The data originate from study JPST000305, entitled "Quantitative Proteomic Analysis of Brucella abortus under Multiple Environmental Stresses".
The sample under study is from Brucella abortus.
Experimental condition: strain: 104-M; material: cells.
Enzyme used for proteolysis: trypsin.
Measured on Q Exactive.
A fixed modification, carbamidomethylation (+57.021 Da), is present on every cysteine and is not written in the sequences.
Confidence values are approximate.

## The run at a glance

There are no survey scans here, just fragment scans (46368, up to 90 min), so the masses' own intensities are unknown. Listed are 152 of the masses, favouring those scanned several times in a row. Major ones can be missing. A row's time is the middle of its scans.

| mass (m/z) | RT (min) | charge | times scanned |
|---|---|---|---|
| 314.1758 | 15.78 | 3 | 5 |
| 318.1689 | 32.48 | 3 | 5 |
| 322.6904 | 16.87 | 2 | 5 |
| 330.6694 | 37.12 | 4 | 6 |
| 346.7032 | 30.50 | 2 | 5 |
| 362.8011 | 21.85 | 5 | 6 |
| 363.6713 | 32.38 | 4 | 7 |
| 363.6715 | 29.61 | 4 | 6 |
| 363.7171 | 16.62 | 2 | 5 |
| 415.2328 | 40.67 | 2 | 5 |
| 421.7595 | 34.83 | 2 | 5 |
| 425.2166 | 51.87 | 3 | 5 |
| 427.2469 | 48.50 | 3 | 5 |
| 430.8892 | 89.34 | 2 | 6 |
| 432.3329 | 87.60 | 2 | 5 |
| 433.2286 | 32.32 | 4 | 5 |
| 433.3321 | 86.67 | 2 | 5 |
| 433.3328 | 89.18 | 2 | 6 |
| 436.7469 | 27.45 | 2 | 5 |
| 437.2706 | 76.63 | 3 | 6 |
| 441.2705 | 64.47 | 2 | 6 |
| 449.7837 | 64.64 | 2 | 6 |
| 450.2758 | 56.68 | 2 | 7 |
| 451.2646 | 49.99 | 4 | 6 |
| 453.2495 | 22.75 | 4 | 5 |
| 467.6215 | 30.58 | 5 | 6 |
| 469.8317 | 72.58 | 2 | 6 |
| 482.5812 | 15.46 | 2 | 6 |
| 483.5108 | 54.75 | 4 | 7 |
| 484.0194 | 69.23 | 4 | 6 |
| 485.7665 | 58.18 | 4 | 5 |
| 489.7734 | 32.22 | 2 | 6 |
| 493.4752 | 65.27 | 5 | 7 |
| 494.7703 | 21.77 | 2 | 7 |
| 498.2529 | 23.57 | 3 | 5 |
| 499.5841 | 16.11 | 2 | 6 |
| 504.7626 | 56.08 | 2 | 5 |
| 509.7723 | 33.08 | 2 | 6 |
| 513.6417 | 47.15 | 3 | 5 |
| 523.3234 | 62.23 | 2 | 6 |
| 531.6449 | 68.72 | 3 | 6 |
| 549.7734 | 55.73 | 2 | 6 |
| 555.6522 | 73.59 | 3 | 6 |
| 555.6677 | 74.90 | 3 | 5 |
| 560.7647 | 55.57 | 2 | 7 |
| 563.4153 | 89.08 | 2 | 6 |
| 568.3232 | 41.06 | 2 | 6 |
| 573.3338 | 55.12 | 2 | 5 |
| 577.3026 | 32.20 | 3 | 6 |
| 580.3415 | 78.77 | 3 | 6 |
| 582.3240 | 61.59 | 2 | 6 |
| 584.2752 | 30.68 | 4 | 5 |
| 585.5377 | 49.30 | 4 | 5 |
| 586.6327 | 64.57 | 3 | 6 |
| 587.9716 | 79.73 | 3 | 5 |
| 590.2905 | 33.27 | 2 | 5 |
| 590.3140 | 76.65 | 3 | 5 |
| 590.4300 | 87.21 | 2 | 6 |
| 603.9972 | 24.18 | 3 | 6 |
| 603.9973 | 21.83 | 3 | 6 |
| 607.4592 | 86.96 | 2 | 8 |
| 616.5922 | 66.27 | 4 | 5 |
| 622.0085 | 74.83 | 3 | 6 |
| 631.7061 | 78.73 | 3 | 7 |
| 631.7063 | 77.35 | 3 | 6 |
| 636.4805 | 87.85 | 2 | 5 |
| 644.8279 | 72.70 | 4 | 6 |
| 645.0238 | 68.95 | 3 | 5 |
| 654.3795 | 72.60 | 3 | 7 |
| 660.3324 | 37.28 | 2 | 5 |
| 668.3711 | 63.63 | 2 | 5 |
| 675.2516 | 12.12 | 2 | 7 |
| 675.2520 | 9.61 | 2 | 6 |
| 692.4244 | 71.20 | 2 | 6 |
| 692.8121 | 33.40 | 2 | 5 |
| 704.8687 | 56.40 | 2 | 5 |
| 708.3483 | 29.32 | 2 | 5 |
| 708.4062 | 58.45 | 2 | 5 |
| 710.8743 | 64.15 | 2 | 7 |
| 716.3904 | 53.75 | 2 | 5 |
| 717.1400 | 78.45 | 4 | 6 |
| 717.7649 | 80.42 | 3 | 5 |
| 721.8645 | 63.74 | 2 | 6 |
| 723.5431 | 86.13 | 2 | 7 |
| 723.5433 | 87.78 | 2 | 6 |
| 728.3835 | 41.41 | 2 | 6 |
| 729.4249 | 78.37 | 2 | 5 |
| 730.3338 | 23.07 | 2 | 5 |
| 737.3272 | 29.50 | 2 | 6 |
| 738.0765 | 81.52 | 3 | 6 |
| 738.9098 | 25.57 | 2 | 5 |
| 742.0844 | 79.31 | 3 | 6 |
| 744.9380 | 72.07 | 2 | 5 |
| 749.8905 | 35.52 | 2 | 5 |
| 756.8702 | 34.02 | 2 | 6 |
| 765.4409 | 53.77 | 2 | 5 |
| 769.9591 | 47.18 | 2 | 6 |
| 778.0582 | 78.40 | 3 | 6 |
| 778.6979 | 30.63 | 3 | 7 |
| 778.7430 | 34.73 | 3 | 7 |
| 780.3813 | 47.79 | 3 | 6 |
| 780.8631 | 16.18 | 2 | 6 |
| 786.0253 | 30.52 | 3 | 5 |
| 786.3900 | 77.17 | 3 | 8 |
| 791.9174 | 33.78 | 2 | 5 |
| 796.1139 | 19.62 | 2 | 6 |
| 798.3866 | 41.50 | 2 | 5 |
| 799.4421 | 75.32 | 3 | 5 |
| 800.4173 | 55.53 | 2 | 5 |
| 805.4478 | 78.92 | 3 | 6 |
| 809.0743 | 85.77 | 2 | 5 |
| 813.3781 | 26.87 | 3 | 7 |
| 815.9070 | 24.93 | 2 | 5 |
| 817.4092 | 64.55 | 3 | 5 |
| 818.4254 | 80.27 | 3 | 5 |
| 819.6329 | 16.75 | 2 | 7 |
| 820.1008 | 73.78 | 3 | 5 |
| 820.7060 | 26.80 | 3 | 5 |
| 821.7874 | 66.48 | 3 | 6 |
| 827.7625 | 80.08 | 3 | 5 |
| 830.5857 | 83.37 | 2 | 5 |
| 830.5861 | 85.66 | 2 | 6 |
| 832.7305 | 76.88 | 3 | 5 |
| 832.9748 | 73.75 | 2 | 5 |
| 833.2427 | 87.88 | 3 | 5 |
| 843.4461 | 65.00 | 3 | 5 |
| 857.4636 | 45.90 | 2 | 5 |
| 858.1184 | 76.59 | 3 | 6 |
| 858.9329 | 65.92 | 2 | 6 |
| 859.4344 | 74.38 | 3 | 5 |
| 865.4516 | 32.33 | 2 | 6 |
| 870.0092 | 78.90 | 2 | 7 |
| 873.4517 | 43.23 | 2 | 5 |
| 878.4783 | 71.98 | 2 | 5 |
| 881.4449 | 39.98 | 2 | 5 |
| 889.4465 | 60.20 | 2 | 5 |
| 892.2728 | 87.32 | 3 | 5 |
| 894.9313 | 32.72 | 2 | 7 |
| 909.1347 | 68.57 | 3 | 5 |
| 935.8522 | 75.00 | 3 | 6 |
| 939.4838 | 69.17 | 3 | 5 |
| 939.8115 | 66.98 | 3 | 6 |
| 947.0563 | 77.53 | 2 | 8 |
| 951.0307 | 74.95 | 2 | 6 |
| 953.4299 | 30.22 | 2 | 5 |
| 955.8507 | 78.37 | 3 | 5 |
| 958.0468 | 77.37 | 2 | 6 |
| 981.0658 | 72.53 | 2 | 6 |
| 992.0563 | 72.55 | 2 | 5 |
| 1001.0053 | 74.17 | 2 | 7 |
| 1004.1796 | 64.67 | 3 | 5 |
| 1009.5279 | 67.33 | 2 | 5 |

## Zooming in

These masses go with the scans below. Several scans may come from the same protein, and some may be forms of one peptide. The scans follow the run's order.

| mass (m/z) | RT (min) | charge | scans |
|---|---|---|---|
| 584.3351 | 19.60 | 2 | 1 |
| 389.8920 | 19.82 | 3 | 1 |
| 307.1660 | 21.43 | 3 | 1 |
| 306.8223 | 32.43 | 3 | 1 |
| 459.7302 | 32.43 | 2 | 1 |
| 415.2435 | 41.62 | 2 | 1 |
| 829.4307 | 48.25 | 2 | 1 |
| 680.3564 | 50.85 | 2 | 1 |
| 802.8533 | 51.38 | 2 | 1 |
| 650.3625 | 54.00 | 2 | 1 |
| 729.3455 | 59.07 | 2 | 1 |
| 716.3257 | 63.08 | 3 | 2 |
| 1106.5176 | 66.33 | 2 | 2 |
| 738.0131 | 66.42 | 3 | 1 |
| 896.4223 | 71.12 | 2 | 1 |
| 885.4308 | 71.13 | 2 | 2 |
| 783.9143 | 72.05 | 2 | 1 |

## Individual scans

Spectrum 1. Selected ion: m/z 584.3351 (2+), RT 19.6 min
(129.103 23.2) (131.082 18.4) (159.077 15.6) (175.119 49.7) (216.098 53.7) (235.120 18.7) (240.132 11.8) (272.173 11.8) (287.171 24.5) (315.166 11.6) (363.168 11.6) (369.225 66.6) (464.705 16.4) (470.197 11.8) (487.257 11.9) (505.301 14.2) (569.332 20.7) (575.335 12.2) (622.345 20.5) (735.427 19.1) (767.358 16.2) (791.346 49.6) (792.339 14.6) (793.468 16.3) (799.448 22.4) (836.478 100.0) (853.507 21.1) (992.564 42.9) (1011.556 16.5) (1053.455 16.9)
Proposed peptide: SAGVTINRPPR [99%]
Protein: Aldoketomutase (gloA, Q57CM6)
Peak identities: 175.119: y1 | 272.173: y2 | 369.225: y3 | 853.507: y7 | 505.301: y9^2+ | 159.077: b2 | 216.098: b3 | 315.166: b4 | 799.448: b8 | 622.345: y5-17 | 735.427: y6-17 | 836.478: y7-17 | 992.564: y9-17 | 131.082: a2 | 287.171: a4 | 575.335: p-18^2+

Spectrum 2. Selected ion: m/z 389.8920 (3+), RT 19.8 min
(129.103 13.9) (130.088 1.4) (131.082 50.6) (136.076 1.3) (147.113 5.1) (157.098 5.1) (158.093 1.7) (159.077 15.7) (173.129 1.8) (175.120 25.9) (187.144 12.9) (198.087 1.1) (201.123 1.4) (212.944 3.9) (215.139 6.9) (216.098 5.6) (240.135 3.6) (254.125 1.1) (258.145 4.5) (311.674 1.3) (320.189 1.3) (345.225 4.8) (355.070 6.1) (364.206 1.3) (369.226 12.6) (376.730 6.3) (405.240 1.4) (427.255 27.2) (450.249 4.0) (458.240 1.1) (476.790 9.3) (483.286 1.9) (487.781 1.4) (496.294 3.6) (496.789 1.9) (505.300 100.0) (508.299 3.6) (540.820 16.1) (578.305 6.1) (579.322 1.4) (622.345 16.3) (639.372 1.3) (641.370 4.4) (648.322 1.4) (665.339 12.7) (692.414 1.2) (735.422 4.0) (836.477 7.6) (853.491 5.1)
The same neutral mass as scan 1, in a different charge state and at about the same time. The peaks in common include that scan's b2, b3, y1, y3 and y9^2+.
Proposed peptide: SAGVTINRPPR [99%]
Protein: Aldoketomutase (gloA, Q57CM6)
Peak identities: 175.120: y1 | 369.226: y3 | 639.372: y5 | 320.189: y5^2+ | 376.730: y6^2+ | 427.255: y7^2+ | 476.790: y8^2+ | 505.300: y9^2+ | 540.820: y10^2+ | 159.077: b2 | 216.098: b3 | 158.093: y1-17 | 508.299: y4-17 | 622.345: y5-17 | 311.674: y5-17^2+ | 735.422: y6-17 | 836.477: y7-17 | 496.294: y9-18^2+ | 496.789: y9-17^2+ | 198.087: b3-18 | 131.082: a2 | 129.103: int. GV-28 | 157.098: int. GV | 173.129: int. VT-28 | 187.144: int. TI-28 | 201.123: int. VT | 215.139: int. TI | 240.135: int. GVT-18 | 258.145: int. GVT

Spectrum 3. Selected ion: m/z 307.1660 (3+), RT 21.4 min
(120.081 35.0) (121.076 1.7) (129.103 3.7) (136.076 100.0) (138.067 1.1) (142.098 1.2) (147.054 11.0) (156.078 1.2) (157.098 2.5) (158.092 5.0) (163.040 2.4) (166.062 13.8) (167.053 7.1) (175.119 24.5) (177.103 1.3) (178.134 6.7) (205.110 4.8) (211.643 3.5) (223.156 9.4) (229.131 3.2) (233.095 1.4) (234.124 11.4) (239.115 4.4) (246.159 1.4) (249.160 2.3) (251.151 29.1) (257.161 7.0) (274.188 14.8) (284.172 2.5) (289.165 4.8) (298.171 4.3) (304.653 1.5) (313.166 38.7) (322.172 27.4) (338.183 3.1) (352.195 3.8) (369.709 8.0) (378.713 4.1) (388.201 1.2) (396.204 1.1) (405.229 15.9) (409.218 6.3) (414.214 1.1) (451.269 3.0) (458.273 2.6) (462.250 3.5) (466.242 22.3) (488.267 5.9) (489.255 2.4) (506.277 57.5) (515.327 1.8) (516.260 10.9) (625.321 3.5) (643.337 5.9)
Proposed peptide: YLHTMVR [99%]
Protein: Aldoketomutase (gloA, Q57CM6)
Peak identities: 175.119: y1 | 274.188: y2 | 405.229: y3 | 506.277: y4 | 643.337: y5 | 322.172: y5^2+ | 378.713: y6^2+ | 414.214: b3 | 158.092: y1-17 | 257.161: y2-17 | 388.201: y3-17 | 488.267: y4-18 | 489.255: y4-17 | 625.321: y5-18 | 313.166: y5-18^2+ | 369.709: y6-18^2+ | 396.204: b3-18 | 249.160: a2 | 223.156: int. LH-28 | 233.095: int. TM | 239.115: int. HT | 251.151: int. LH | 136.076: immonium Y

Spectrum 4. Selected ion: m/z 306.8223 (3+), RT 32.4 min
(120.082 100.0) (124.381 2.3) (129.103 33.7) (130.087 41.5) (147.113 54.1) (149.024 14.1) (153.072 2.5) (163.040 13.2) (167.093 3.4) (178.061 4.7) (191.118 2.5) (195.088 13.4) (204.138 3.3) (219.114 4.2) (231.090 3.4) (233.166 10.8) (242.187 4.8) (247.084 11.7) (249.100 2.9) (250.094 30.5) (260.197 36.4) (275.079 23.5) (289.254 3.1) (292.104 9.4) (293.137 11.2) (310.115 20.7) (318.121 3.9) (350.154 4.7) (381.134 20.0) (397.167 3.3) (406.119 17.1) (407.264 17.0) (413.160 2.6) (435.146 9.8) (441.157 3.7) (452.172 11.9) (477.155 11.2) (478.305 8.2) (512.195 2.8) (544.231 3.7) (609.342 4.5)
Proposed peptide: DGHMAFIK [99%]
Protein: Aldoketomutase (gloA, Q57CM6)
Peak identities: 147.113: y1 | 260.197: y2 | 407.264: y3 | 204.138: y3^2+ | 478.305: y4 | 609.342: y5 | 310.115: b3 | 441.157: b4 | 512.195: b5 | 129.103: y1-18 | 130.087: y1-17 | 242.187: y2-18 | 292.104: b3-18 | 413.160: a4 | 167.093: int. GH-28 | 191.118: int. AF-28 | 195.088: int. GH | 219.114: int. AF | 350.154: int. MAF | 397.167: int. GHMA | 120.082: immonium F

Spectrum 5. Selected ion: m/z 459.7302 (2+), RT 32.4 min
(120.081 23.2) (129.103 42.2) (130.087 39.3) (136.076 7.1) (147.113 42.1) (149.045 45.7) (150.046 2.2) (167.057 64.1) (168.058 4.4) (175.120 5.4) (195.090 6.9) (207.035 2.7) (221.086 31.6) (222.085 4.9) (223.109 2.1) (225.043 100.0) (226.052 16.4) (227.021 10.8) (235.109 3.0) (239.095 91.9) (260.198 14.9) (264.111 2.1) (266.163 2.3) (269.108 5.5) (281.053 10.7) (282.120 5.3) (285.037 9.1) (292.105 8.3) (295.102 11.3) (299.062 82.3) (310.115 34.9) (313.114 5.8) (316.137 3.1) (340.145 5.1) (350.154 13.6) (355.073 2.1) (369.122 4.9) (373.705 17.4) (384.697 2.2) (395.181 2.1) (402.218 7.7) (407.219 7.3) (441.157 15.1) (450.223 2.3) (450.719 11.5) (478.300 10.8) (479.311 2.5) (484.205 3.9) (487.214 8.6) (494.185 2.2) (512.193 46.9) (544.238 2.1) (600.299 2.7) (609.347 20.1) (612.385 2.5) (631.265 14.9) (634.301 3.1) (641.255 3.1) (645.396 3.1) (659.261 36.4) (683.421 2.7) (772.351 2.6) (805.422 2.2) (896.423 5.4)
The same neutral mass as scan 4, at another charge and at about the same time. Recurring here: that scan's b3, b4, b5, y1, y2, y4 and y5.
Proposed peptide: DGHMAFIK [99%]
Protein: Aldoketomutase (gloA, Q57CM6)
Peak identities: 147.113: y1 | 260.198: y2 | 478.300: y4 | 609.347: y5 | 373.705: y6^2+ | 402.218: y7^2+ | 310.115: b3 | 441.157: b4 | 512.193: b5 | 659.261: b6 | 772.351: b7 | 129.103: y1-18 | 130.087: y1-17 | 292.105: b3-18 | 494.185: b5-18 | 641.255: b6-18 | 282.120: a3 | 631.265: a6 | 450.719: p-18^2+ | 340.145: int. HMA | 350.154: int. MAF | 487.214: int. HMAF | 120.081: immonium F

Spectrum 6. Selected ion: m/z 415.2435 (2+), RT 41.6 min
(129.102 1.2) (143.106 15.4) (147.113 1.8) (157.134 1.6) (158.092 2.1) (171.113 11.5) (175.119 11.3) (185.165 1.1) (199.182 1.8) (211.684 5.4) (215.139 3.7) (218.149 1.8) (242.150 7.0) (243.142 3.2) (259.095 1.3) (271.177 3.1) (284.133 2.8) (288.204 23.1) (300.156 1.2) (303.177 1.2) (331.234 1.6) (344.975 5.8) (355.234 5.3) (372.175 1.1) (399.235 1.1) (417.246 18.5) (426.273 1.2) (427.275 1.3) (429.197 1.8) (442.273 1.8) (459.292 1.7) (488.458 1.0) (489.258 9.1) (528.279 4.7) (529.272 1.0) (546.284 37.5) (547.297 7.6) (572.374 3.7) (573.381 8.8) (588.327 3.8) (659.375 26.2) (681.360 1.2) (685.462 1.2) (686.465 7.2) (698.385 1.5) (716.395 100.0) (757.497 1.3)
Proposed peptide: LGLEEIR [99%]
Protein: Aldoketomutase (gloA, Q57CM6)
Peak identities: 175.119: y1 | 288.204: y2 | 417.246: y3 | 546.284: y4 | 659.375: y5 | 716.395: y6 | 171.113: b2 | 158.092: y1-17 | 271.177: y2-17 | 399.235: y3-18 | 528.279: y4-18 | 698.385: y6-18 | 300.156: int. GLE | 372.175: int. LEE | 429.197: int. GLEE
Probably co-isolated: AALLQIAK (2+, m/z 414.27): 147.113: y1 | 218.149: y2 | 331.234: y3 | 459.292: y4 | 572.374: y5 | 685.462: y6

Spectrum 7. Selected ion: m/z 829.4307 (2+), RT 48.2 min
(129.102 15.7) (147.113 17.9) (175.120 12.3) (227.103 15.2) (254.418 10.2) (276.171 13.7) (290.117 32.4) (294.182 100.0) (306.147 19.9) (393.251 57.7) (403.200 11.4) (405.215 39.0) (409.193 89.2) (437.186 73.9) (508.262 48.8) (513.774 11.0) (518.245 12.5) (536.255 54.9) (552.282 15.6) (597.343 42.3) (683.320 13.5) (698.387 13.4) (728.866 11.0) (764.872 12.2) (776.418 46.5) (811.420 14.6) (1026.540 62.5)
Proposed peptide: no peptide assigned

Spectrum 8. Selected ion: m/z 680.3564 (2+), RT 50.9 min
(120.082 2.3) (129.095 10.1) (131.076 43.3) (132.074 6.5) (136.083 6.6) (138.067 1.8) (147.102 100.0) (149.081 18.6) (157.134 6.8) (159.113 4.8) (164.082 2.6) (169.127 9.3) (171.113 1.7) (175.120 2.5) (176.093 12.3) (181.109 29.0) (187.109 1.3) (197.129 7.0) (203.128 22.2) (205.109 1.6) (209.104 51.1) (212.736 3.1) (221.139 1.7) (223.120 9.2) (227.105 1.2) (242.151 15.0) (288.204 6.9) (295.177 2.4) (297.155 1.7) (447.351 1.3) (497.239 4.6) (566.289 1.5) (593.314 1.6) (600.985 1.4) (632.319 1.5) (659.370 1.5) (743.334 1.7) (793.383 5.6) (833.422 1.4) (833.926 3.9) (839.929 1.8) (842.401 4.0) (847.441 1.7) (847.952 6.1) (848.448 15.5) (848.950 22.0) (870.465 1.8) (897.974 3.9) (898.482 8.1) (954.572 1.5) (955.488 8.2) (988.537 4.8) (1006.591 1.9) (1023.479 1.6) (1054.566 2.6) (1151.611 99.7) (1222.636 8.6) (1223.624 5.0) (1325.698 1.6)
Proposed peptide: unassigned

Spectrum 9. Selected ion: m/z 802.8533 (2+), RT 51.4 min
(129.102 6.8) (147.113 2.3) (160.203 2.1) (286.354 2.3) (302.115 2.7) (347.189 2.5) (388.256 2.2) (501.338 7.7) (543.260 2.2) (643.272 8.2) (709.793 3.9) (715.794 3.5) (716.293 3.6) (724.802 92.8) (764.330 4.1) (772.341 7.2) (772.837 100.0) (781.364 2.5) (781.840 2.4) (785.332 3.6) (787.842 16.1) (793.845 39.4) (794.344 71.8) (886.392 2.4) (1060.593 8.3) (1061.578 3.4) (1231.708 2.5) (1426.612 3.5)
Proposed peptide: unknown

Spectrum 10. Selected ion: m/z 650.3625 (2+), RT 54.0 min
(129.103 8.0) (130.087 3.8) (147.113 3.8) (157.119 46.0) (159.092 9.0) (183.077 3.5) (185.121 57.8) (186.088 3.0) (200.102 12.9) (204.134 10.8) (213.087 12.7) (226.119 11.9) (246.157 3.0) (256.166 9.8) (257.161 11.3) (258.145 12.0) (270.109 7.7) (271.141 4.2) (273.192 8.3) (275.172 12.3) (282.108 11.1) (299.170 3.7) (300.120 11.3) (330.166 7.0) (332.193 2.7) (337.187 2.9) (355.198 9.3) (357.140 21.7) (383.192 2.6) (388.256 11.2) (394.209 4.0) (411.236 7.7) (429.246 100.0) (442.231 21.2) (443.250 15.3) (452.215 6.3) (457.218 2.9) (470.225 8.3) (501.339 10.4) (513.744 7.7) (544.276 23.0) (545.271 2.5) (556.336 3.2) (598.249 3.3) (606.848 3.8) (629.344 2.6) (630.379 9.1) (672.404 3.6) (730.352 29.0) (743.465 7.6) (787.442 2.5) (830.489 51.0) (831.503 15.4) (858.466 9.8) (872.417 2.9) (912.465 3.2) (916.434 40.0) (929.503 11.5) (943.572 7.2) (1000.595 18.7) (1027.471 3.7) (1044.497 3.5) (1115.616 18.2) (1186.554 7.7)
Proposed peptide: SPDGISIELIQK [99%]
Protein: Aldoketomutase (gloA, Q57CM6)
Peak identities: 147.113: y1 | 275.172: y2 | 388.256: y3 | 501.339: y4 | 630.379: y5 | 743.465: y6 | 830.489: y7 | 943.572: y8 | 1000.595: y9 | 1115.616: y10 | 606.848: y11^2+ | 300.120: b3 | 357.140: b4 | 470.225: b5 | 912.465: b9 | 129.103: y1-18 | 130.087: y1-17 | 257.161: y2-18 | 258.145: y2-17 | 282.108: b3-18 | 452.215: b5-18 | 442.231: a5 | 270.109: int. PDG | 330.166: int. SIE | 383.192: int. PDGI | 443.250: int. ISIE
Probably co-isolated: IAAQWWDPQGK (2+, m/z 650.33): 204.134: y2 | 256.166: b3 | 332.193: y3 | 429.246: y4 | 544.276: y5 | 730.352: y6 | 916.434: y7

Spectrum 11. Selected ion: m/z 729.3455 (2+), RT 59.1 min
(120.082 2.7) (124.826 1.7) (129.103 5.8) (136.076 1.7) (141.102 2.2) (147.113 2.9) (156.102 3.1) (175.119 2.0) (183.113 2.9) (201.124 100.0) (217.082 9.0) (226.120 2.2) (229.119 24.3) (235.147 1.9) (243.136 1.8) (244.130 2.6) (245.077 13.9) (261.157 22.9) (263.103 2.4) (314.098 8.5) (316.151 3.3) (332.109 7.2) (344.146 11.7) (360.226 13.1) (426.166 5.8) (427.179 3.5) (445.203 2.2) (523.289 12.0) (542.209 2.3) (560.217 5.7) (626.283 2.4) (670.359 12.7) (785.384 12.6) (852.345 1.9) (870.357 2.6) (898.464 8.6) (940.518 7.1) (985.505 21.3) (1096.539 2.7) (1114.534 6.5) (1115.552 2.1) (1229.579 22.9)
Proposed peptide: DIDESLDFYVNK [99%]
Protein: Aldoketomutase (gloA, Q57CM6)
Peak identities: 147.113: y1 | 261.157: y2 | 360.226: y3 | 523.289: y4 | 670.359: y5 | 785.384: y6 | 898.464: y7 | 985.505: y8 | 1114.534: y9 | 1229.579: y10 | 229.119: b2 | 344.146: b3 | 560.217: b5 | 129.103: y1-18 | 244.130: y2-17 | 1096.539: y9-18 | 542.209: b5-18 | 201.124: a2 | 316.151: a3 | 217.082: int. ES | 245.077: int. DE | 263.103: int. DF | 314.098: int. DES-18 | 332.109: int. DES | 426.166: int. DFY | 120.082: immonium F | 136.076: immonium Y

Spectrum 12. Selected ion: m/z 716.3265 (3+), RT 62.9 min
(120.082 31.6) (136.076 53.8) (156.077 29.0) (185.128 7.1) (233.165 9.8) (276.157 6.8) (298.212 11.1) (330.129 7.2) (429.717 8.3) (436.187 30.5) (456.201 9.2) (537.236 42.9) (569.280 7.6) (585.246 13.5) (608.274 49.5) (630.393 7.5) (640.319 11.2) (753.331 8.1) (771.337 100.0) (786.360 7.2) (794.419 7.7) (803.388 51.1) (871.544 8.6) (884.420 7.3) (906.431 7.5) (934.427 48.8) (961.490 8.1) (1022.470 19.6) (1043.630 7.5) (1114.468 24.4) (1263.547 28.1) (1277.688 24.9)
Proposed peptide: NFGHLAYMVDDIYATCEK [99%]
Protein: Aldoketomutase (gloA, Q57CM6)
Peak identities: 276.157: y2 | 436.187: y3 | 537.236: y4 | 608.274: y5 | 771.337: y6 | 884.420: y7 | 1114.468: y9 | 456.201: b4 | 569.280: b5 | 640.319: b6 | 803.388: b7 | 934.427: b8 | 1263.547: b11 | 753.331: y6-18 | 786.360: b7-17 | 906.431: a8 | 185.128: int. LA | 330.129: int. VDD | 120.082: immonium F | 136.076: immonium Y

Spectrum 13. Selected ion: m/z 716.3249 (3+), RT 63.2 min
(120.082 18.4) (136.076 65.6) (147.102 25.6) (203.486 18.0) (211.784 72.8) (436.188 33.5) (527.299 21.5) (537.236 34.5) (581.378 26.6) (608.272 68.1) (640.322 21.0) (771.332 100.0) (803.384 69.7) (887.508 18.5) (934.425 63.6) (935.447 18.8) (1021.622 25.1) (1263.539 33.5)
The same precursor as scan 12 and at about the same time. The peaks in common include scan 12's b6, b7, b8, b11, y3, y4, y5 and y6.
Proposed peptide: NFGHLAYMVDDIYATCEK [90%]
Protein: Aldoketomutase (gloA, Q57CM6)
Peak identities: 436.188: y3 | 537.236: y4 | 608.272: y5 | 771.332: y6 | 640.322: b6 | 803.384: b7 | 934.425: b8 | 1263.539: b11 | 120.082: immonium F | 136.076: immonium Y

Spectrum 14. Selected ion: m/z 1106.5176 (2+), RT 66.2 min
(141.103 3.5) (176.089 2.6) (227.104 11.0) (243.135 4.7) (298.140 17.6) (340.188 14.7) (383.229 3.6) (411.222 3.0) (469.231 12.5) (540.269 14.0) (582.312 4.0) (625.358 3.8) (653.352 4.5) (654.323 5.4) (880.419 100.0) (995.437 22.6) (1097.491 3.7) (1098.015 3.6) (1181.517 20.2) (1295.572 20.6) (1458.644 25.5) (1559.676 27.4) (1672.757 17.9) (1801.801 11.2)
Proposed peptide: APELELTYNWDPETYTGGR [99%]
Protein: Aldoketomutase (gloA, Q57CM6)
Peak identities: 654.323: y6 | 880.419: y8 | 995.437: y9 | 1181.517: y10 | 1295.572: y11 | 1458.644: y12 | 1559.676: y13 | 1672.757: y14 | 1801.801: y15 | 298.140: b3 | 411.222: b4 | 540.269: b5 | 653.352: b6 | 141.103: a2 | 383.229: a4 | 625.358: a6 | 1097.491: p-18^2+ | 1098.015: p-17^2+ | 227.104: int. PE | 243.135: int. EL | 340.188: int. PEL | 469.231: int. PELE | 582.312: int. PELEL

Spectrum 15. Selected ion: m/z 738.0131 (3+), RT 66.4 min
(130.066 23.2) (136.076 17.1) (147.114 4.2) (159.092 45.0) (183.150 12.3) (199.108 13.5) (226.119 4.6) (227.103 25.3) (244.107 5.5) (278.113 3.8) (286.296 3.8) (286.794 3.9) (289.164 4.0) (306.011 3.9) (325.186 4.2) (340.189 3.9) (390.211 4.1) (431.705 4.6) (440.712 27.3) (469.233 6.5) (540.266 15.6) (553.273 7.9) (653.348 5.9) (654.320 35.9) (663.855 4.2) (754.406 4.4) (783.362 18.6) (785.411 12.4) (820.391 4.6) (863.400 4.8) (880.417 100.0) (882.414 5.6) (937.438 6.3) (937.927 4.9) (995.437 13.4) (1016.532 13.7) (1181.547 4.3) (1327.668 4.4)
The same neutral mass as scan 14, in a different charge state and at about the same time. Recurring here: scan 14's b5, b6, y6, y8 and y9.
Proposed peptide: APELELTYNWDPETYTGGR [99%]
Protein: Aldoketomutase (gloA, Q57CM6)
Peak identities: 289.164: y3 | 390.211: y4 | 553.273: y5 | 654.320: y6 | 783.362: y7 | 880.417: y8 | 440.712: y8^2+ | 995.437: y9 | 540.266: b5 | 653.348: b6 | 754.406: b7 | 863.400: y8-17 | 431.705: y8-18^2+ | 199.108: int. PE-28 | 227.103: int. PE | 278.113: int. YN | 340.189: int. PEL | 469.233: int. PELE | 136.076: immonium Y | 159.092: immonium W

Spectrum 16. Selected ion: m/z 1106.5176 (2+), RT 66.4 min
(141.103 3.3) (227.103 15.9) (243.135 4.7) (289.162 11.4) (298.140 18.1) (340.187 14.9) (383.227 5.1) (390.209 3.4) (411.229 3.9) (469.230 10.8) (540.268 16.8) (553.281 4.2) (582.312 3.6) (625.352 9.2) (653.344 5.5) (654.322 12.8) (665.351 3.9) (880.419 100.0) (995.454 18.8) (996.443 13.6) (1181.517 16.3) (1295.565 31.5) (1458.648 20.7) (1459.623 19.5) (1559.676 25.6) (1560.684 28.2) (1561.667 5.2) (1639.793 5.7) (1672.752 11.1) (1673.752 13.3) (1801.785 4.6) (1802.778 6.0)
The same precursor as scan 14 and at about the same time. Recurring here: that scan's y8, y9, y10, y11, y12, y13, y14 and y15.
Proposed peptide: APELELTYNWDPETYTGGR [99%]
Protein: Aldoketomutase (gloA, Q57CM6)
Peak identities: 289.162: y3 | 390.209: y4 | 553.281: y5 | 654.322: y6 | 880.419: y8 | 995.454: y9 | 1181.517: y10 | 1295.565: y11 | 1458.648: y12 | 1559.676: y13 | 1672.752: y14 | 1801.785: y15 | 298.140: b3 | 411.229: b4 | 540.268: b5 | 653.344: b6 | 141.103: a2 | 383.227: a4 | 227.103: int. PE | 243.135: int. EL | 340.187: int. PEL | 469.230: int. PELE | 582.312: int. PELEL | 1560.684: y13 isotope | 1673.752: y14 isotope | 1802.778: y15 isotope

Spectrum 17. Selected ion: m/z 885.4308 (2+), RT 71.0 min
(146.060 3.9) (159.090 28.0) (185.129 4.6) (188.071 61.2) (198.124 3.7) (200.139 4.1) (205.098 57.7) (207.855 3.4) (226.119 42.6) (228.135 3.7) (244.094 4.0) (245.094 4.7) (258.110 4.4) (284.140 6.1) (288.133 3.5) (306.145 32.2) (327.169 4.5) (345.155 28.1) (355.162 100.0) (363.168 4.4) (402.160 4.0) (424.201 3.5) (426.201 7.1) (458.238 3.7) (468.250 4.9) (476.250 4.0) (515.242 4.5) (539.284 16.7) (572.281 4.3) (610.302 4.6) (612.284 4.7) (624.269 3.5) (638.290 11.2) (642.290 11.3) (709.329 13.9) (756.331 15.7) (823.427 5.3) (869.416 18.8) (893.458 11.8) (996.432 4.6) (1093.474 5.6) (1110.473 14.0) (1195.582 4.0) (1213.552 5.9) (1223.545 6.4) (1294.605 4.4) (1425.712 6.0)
Proposed peptide: LAPQEPWASAENIGTW [90%]
Protein: Aldoketomutase (gloA, Q57CM6)
Peak identities: 205.098: y1 | 306.145: y2 | 363.168: y3 | 476.250: y4 | 185.129: b2 | 539.284: b5 | 893.458: b8 | 1294.605: b12 | 288.133: y2-18 | 345.155: y3-18 | 458.238: y4-18 | 572.281: y5-18 | 1213.552: y11-18 | 355.162: int. PQE | 402.160: int. SAEN | 426.201: int. APQE | 638.290: int. PQEPW | 642.290: int. PWASAE | 709.329: int. PQEPWA | 159.090: immonium W

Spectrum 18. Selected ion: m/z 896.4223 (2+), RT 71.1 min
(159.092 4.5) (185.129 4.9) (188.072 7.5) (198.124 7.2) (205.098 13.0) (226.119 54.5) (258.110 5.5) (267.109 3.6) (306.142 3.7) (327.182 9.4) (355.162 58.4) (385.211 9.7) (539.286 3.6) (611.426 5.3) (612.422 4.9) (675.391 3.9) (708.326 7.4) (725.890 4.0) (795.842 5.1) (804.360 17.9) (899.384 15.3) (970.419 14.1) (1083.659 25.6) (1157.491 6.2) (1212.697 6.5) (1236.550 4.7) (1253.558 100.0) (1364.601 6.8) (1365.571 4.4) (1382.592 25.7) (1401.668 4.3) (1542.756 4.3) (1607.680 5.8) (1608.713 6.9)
Proposed peptide: LAPQEPWASAENIGTW with a sodium ion in place of a proton (+21.982 Da); the site is not settled [40%]
Protein: Aldoketomutase (gloA, Q57CM6), if the peptide is right
Peak identities: 205.098: y1 | 306.142: y2 | 899.384: y8 | 970.419: y9 | 1253.558: y11 | 1382.592: y12 | 1607.680: y14 | 185.129: b2 | 539.286: b5 | 1236.550: y11-17 | 1364.601: y12-18 | 1365.571: y12-17 | 198.124: int. PQ-28 | 226.119: int. PQ | 258.110: int. QE | 355.162: int. PQE | 159.092: immonium W

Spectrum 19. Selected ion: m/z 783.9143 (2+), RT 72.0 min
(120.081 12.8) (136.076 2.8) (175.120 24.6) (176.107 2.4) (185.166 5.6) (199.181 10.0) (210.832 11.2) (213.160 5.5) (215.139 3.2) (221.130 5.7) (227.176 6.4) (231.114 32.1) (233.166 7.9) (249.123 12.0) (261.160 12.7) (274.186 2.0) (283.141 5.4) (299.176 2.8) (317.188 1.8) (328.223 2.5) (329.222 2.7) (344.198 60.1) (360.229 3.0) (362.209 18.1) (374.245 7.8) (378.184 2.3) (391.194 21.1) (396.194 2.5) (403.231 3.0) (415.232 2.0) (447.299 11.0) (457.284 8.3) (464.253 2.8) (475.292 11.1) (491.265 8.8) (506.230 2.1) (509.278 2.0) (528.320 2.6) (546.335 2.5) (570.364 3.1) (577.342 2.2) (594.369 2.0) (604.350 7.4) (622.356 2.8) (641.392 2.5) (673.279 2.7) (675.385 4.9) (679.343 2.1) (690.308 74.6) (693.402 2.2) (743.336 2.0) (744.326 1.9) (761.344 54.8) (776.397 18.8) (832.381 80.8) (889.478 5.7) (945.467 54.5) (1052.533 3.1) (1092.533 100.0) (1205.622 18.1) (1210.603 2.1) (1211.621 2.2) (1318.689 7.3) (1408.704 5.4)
Proposed peptide: FTLIFLAAPSDTDR [99%]
Protein: Aldoketomutase (gloA, Q57CM6)
Peak identities: 175.120: y1 | 391.194: y3 | 690.308: y6 | 761.344: y7 | 832.381: y8 | 945.467: y9 | 1092.533: y10 | 1205.622: y11 | 1318.689: y12 | 249.123: b2 | 362.209: b3 | 475.292: b4 | 622.356: b5 | 673.279: y6-17 | 743.336: y7-18 | 744.326: y7-17 | 231.114: b2-18 | 344.198: b3-18 | 457.284: b4-18 | 604.350: b5-18 | 221.130: a2 | 447.299: a4 | 594.369: a5 | 199.181: int. LI-28 | 215.139: int. TL | 227.176: int. LI | 233.166: int. IF-28 | 261.160: int. IF | 328.223: int. TLI | 374.245: int. LIF | 120.081: immonium F
Probably co-isolated: IVFIANPANPTGTYLPFEEVR (3+, m/z 783.42): 213.160: b2 | 274.186: y2 | 360.229: b3 | 403.231: y3 | 679.343: y5 | 776.397: y6 | 889.478: y7

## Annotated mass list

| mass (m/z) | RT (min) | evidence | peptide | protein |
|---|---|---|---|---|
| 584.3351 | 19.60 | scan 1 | SAGVTINRPPR | gloA |
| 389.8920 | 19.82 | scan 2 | SAGVTINRPPR | gloA |
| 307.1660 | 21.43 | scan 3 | YLHTMVR | gloA |
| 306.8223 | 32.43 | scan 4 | DGHMAFIK | gloA |
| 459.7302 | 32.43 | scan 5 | DGHMAFIK | gloA |
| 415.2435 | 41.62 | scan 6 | LGLEEIR | gloA |
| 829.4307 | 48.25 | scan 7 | unlabelled | - |
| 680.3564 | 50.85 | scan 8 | unlabelled | - |
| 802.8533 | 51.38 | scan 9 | unlabelled | - |
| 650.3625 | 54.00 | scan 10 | SPDGISIELIQK | gloA |
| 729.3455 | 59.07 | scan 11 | DIDESLDFYVNK | gloA |
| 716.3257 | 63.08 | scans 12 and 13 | NFGHLAYMVDDIYATCEK | gloA |
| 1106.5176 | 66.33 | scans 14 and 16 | APELELTYNWDPETYTGGR | gloA |
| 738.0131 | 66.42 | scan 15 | APELELTYNWDPETYTGGR | gloA |
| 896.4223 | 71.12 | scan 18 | LAPQEPWASAENIGTW + a sodium ion in place of a proton (+21.982 Da) (site open) (only a guess) | gloA, if the peptide is right |
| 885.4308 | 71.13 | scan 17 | LAPQEPWASAENIGTW | gloA |
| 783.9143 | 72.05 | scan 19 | FTLIFLAAPSDTDR | gloA |

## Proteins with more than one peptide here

- Scans 1, 2, 3, 4, 5, 6, 10, 11, 12, 13, 14, 15, 16, 17 and 19: 10 peptides of Aldoketomutase (gloA, Q57CM6). These scans cover residues 3-9, 12-30, 39-52, 58-94, 97-127 and 131-146 of its 146 residues. Scan 18 may belong here too.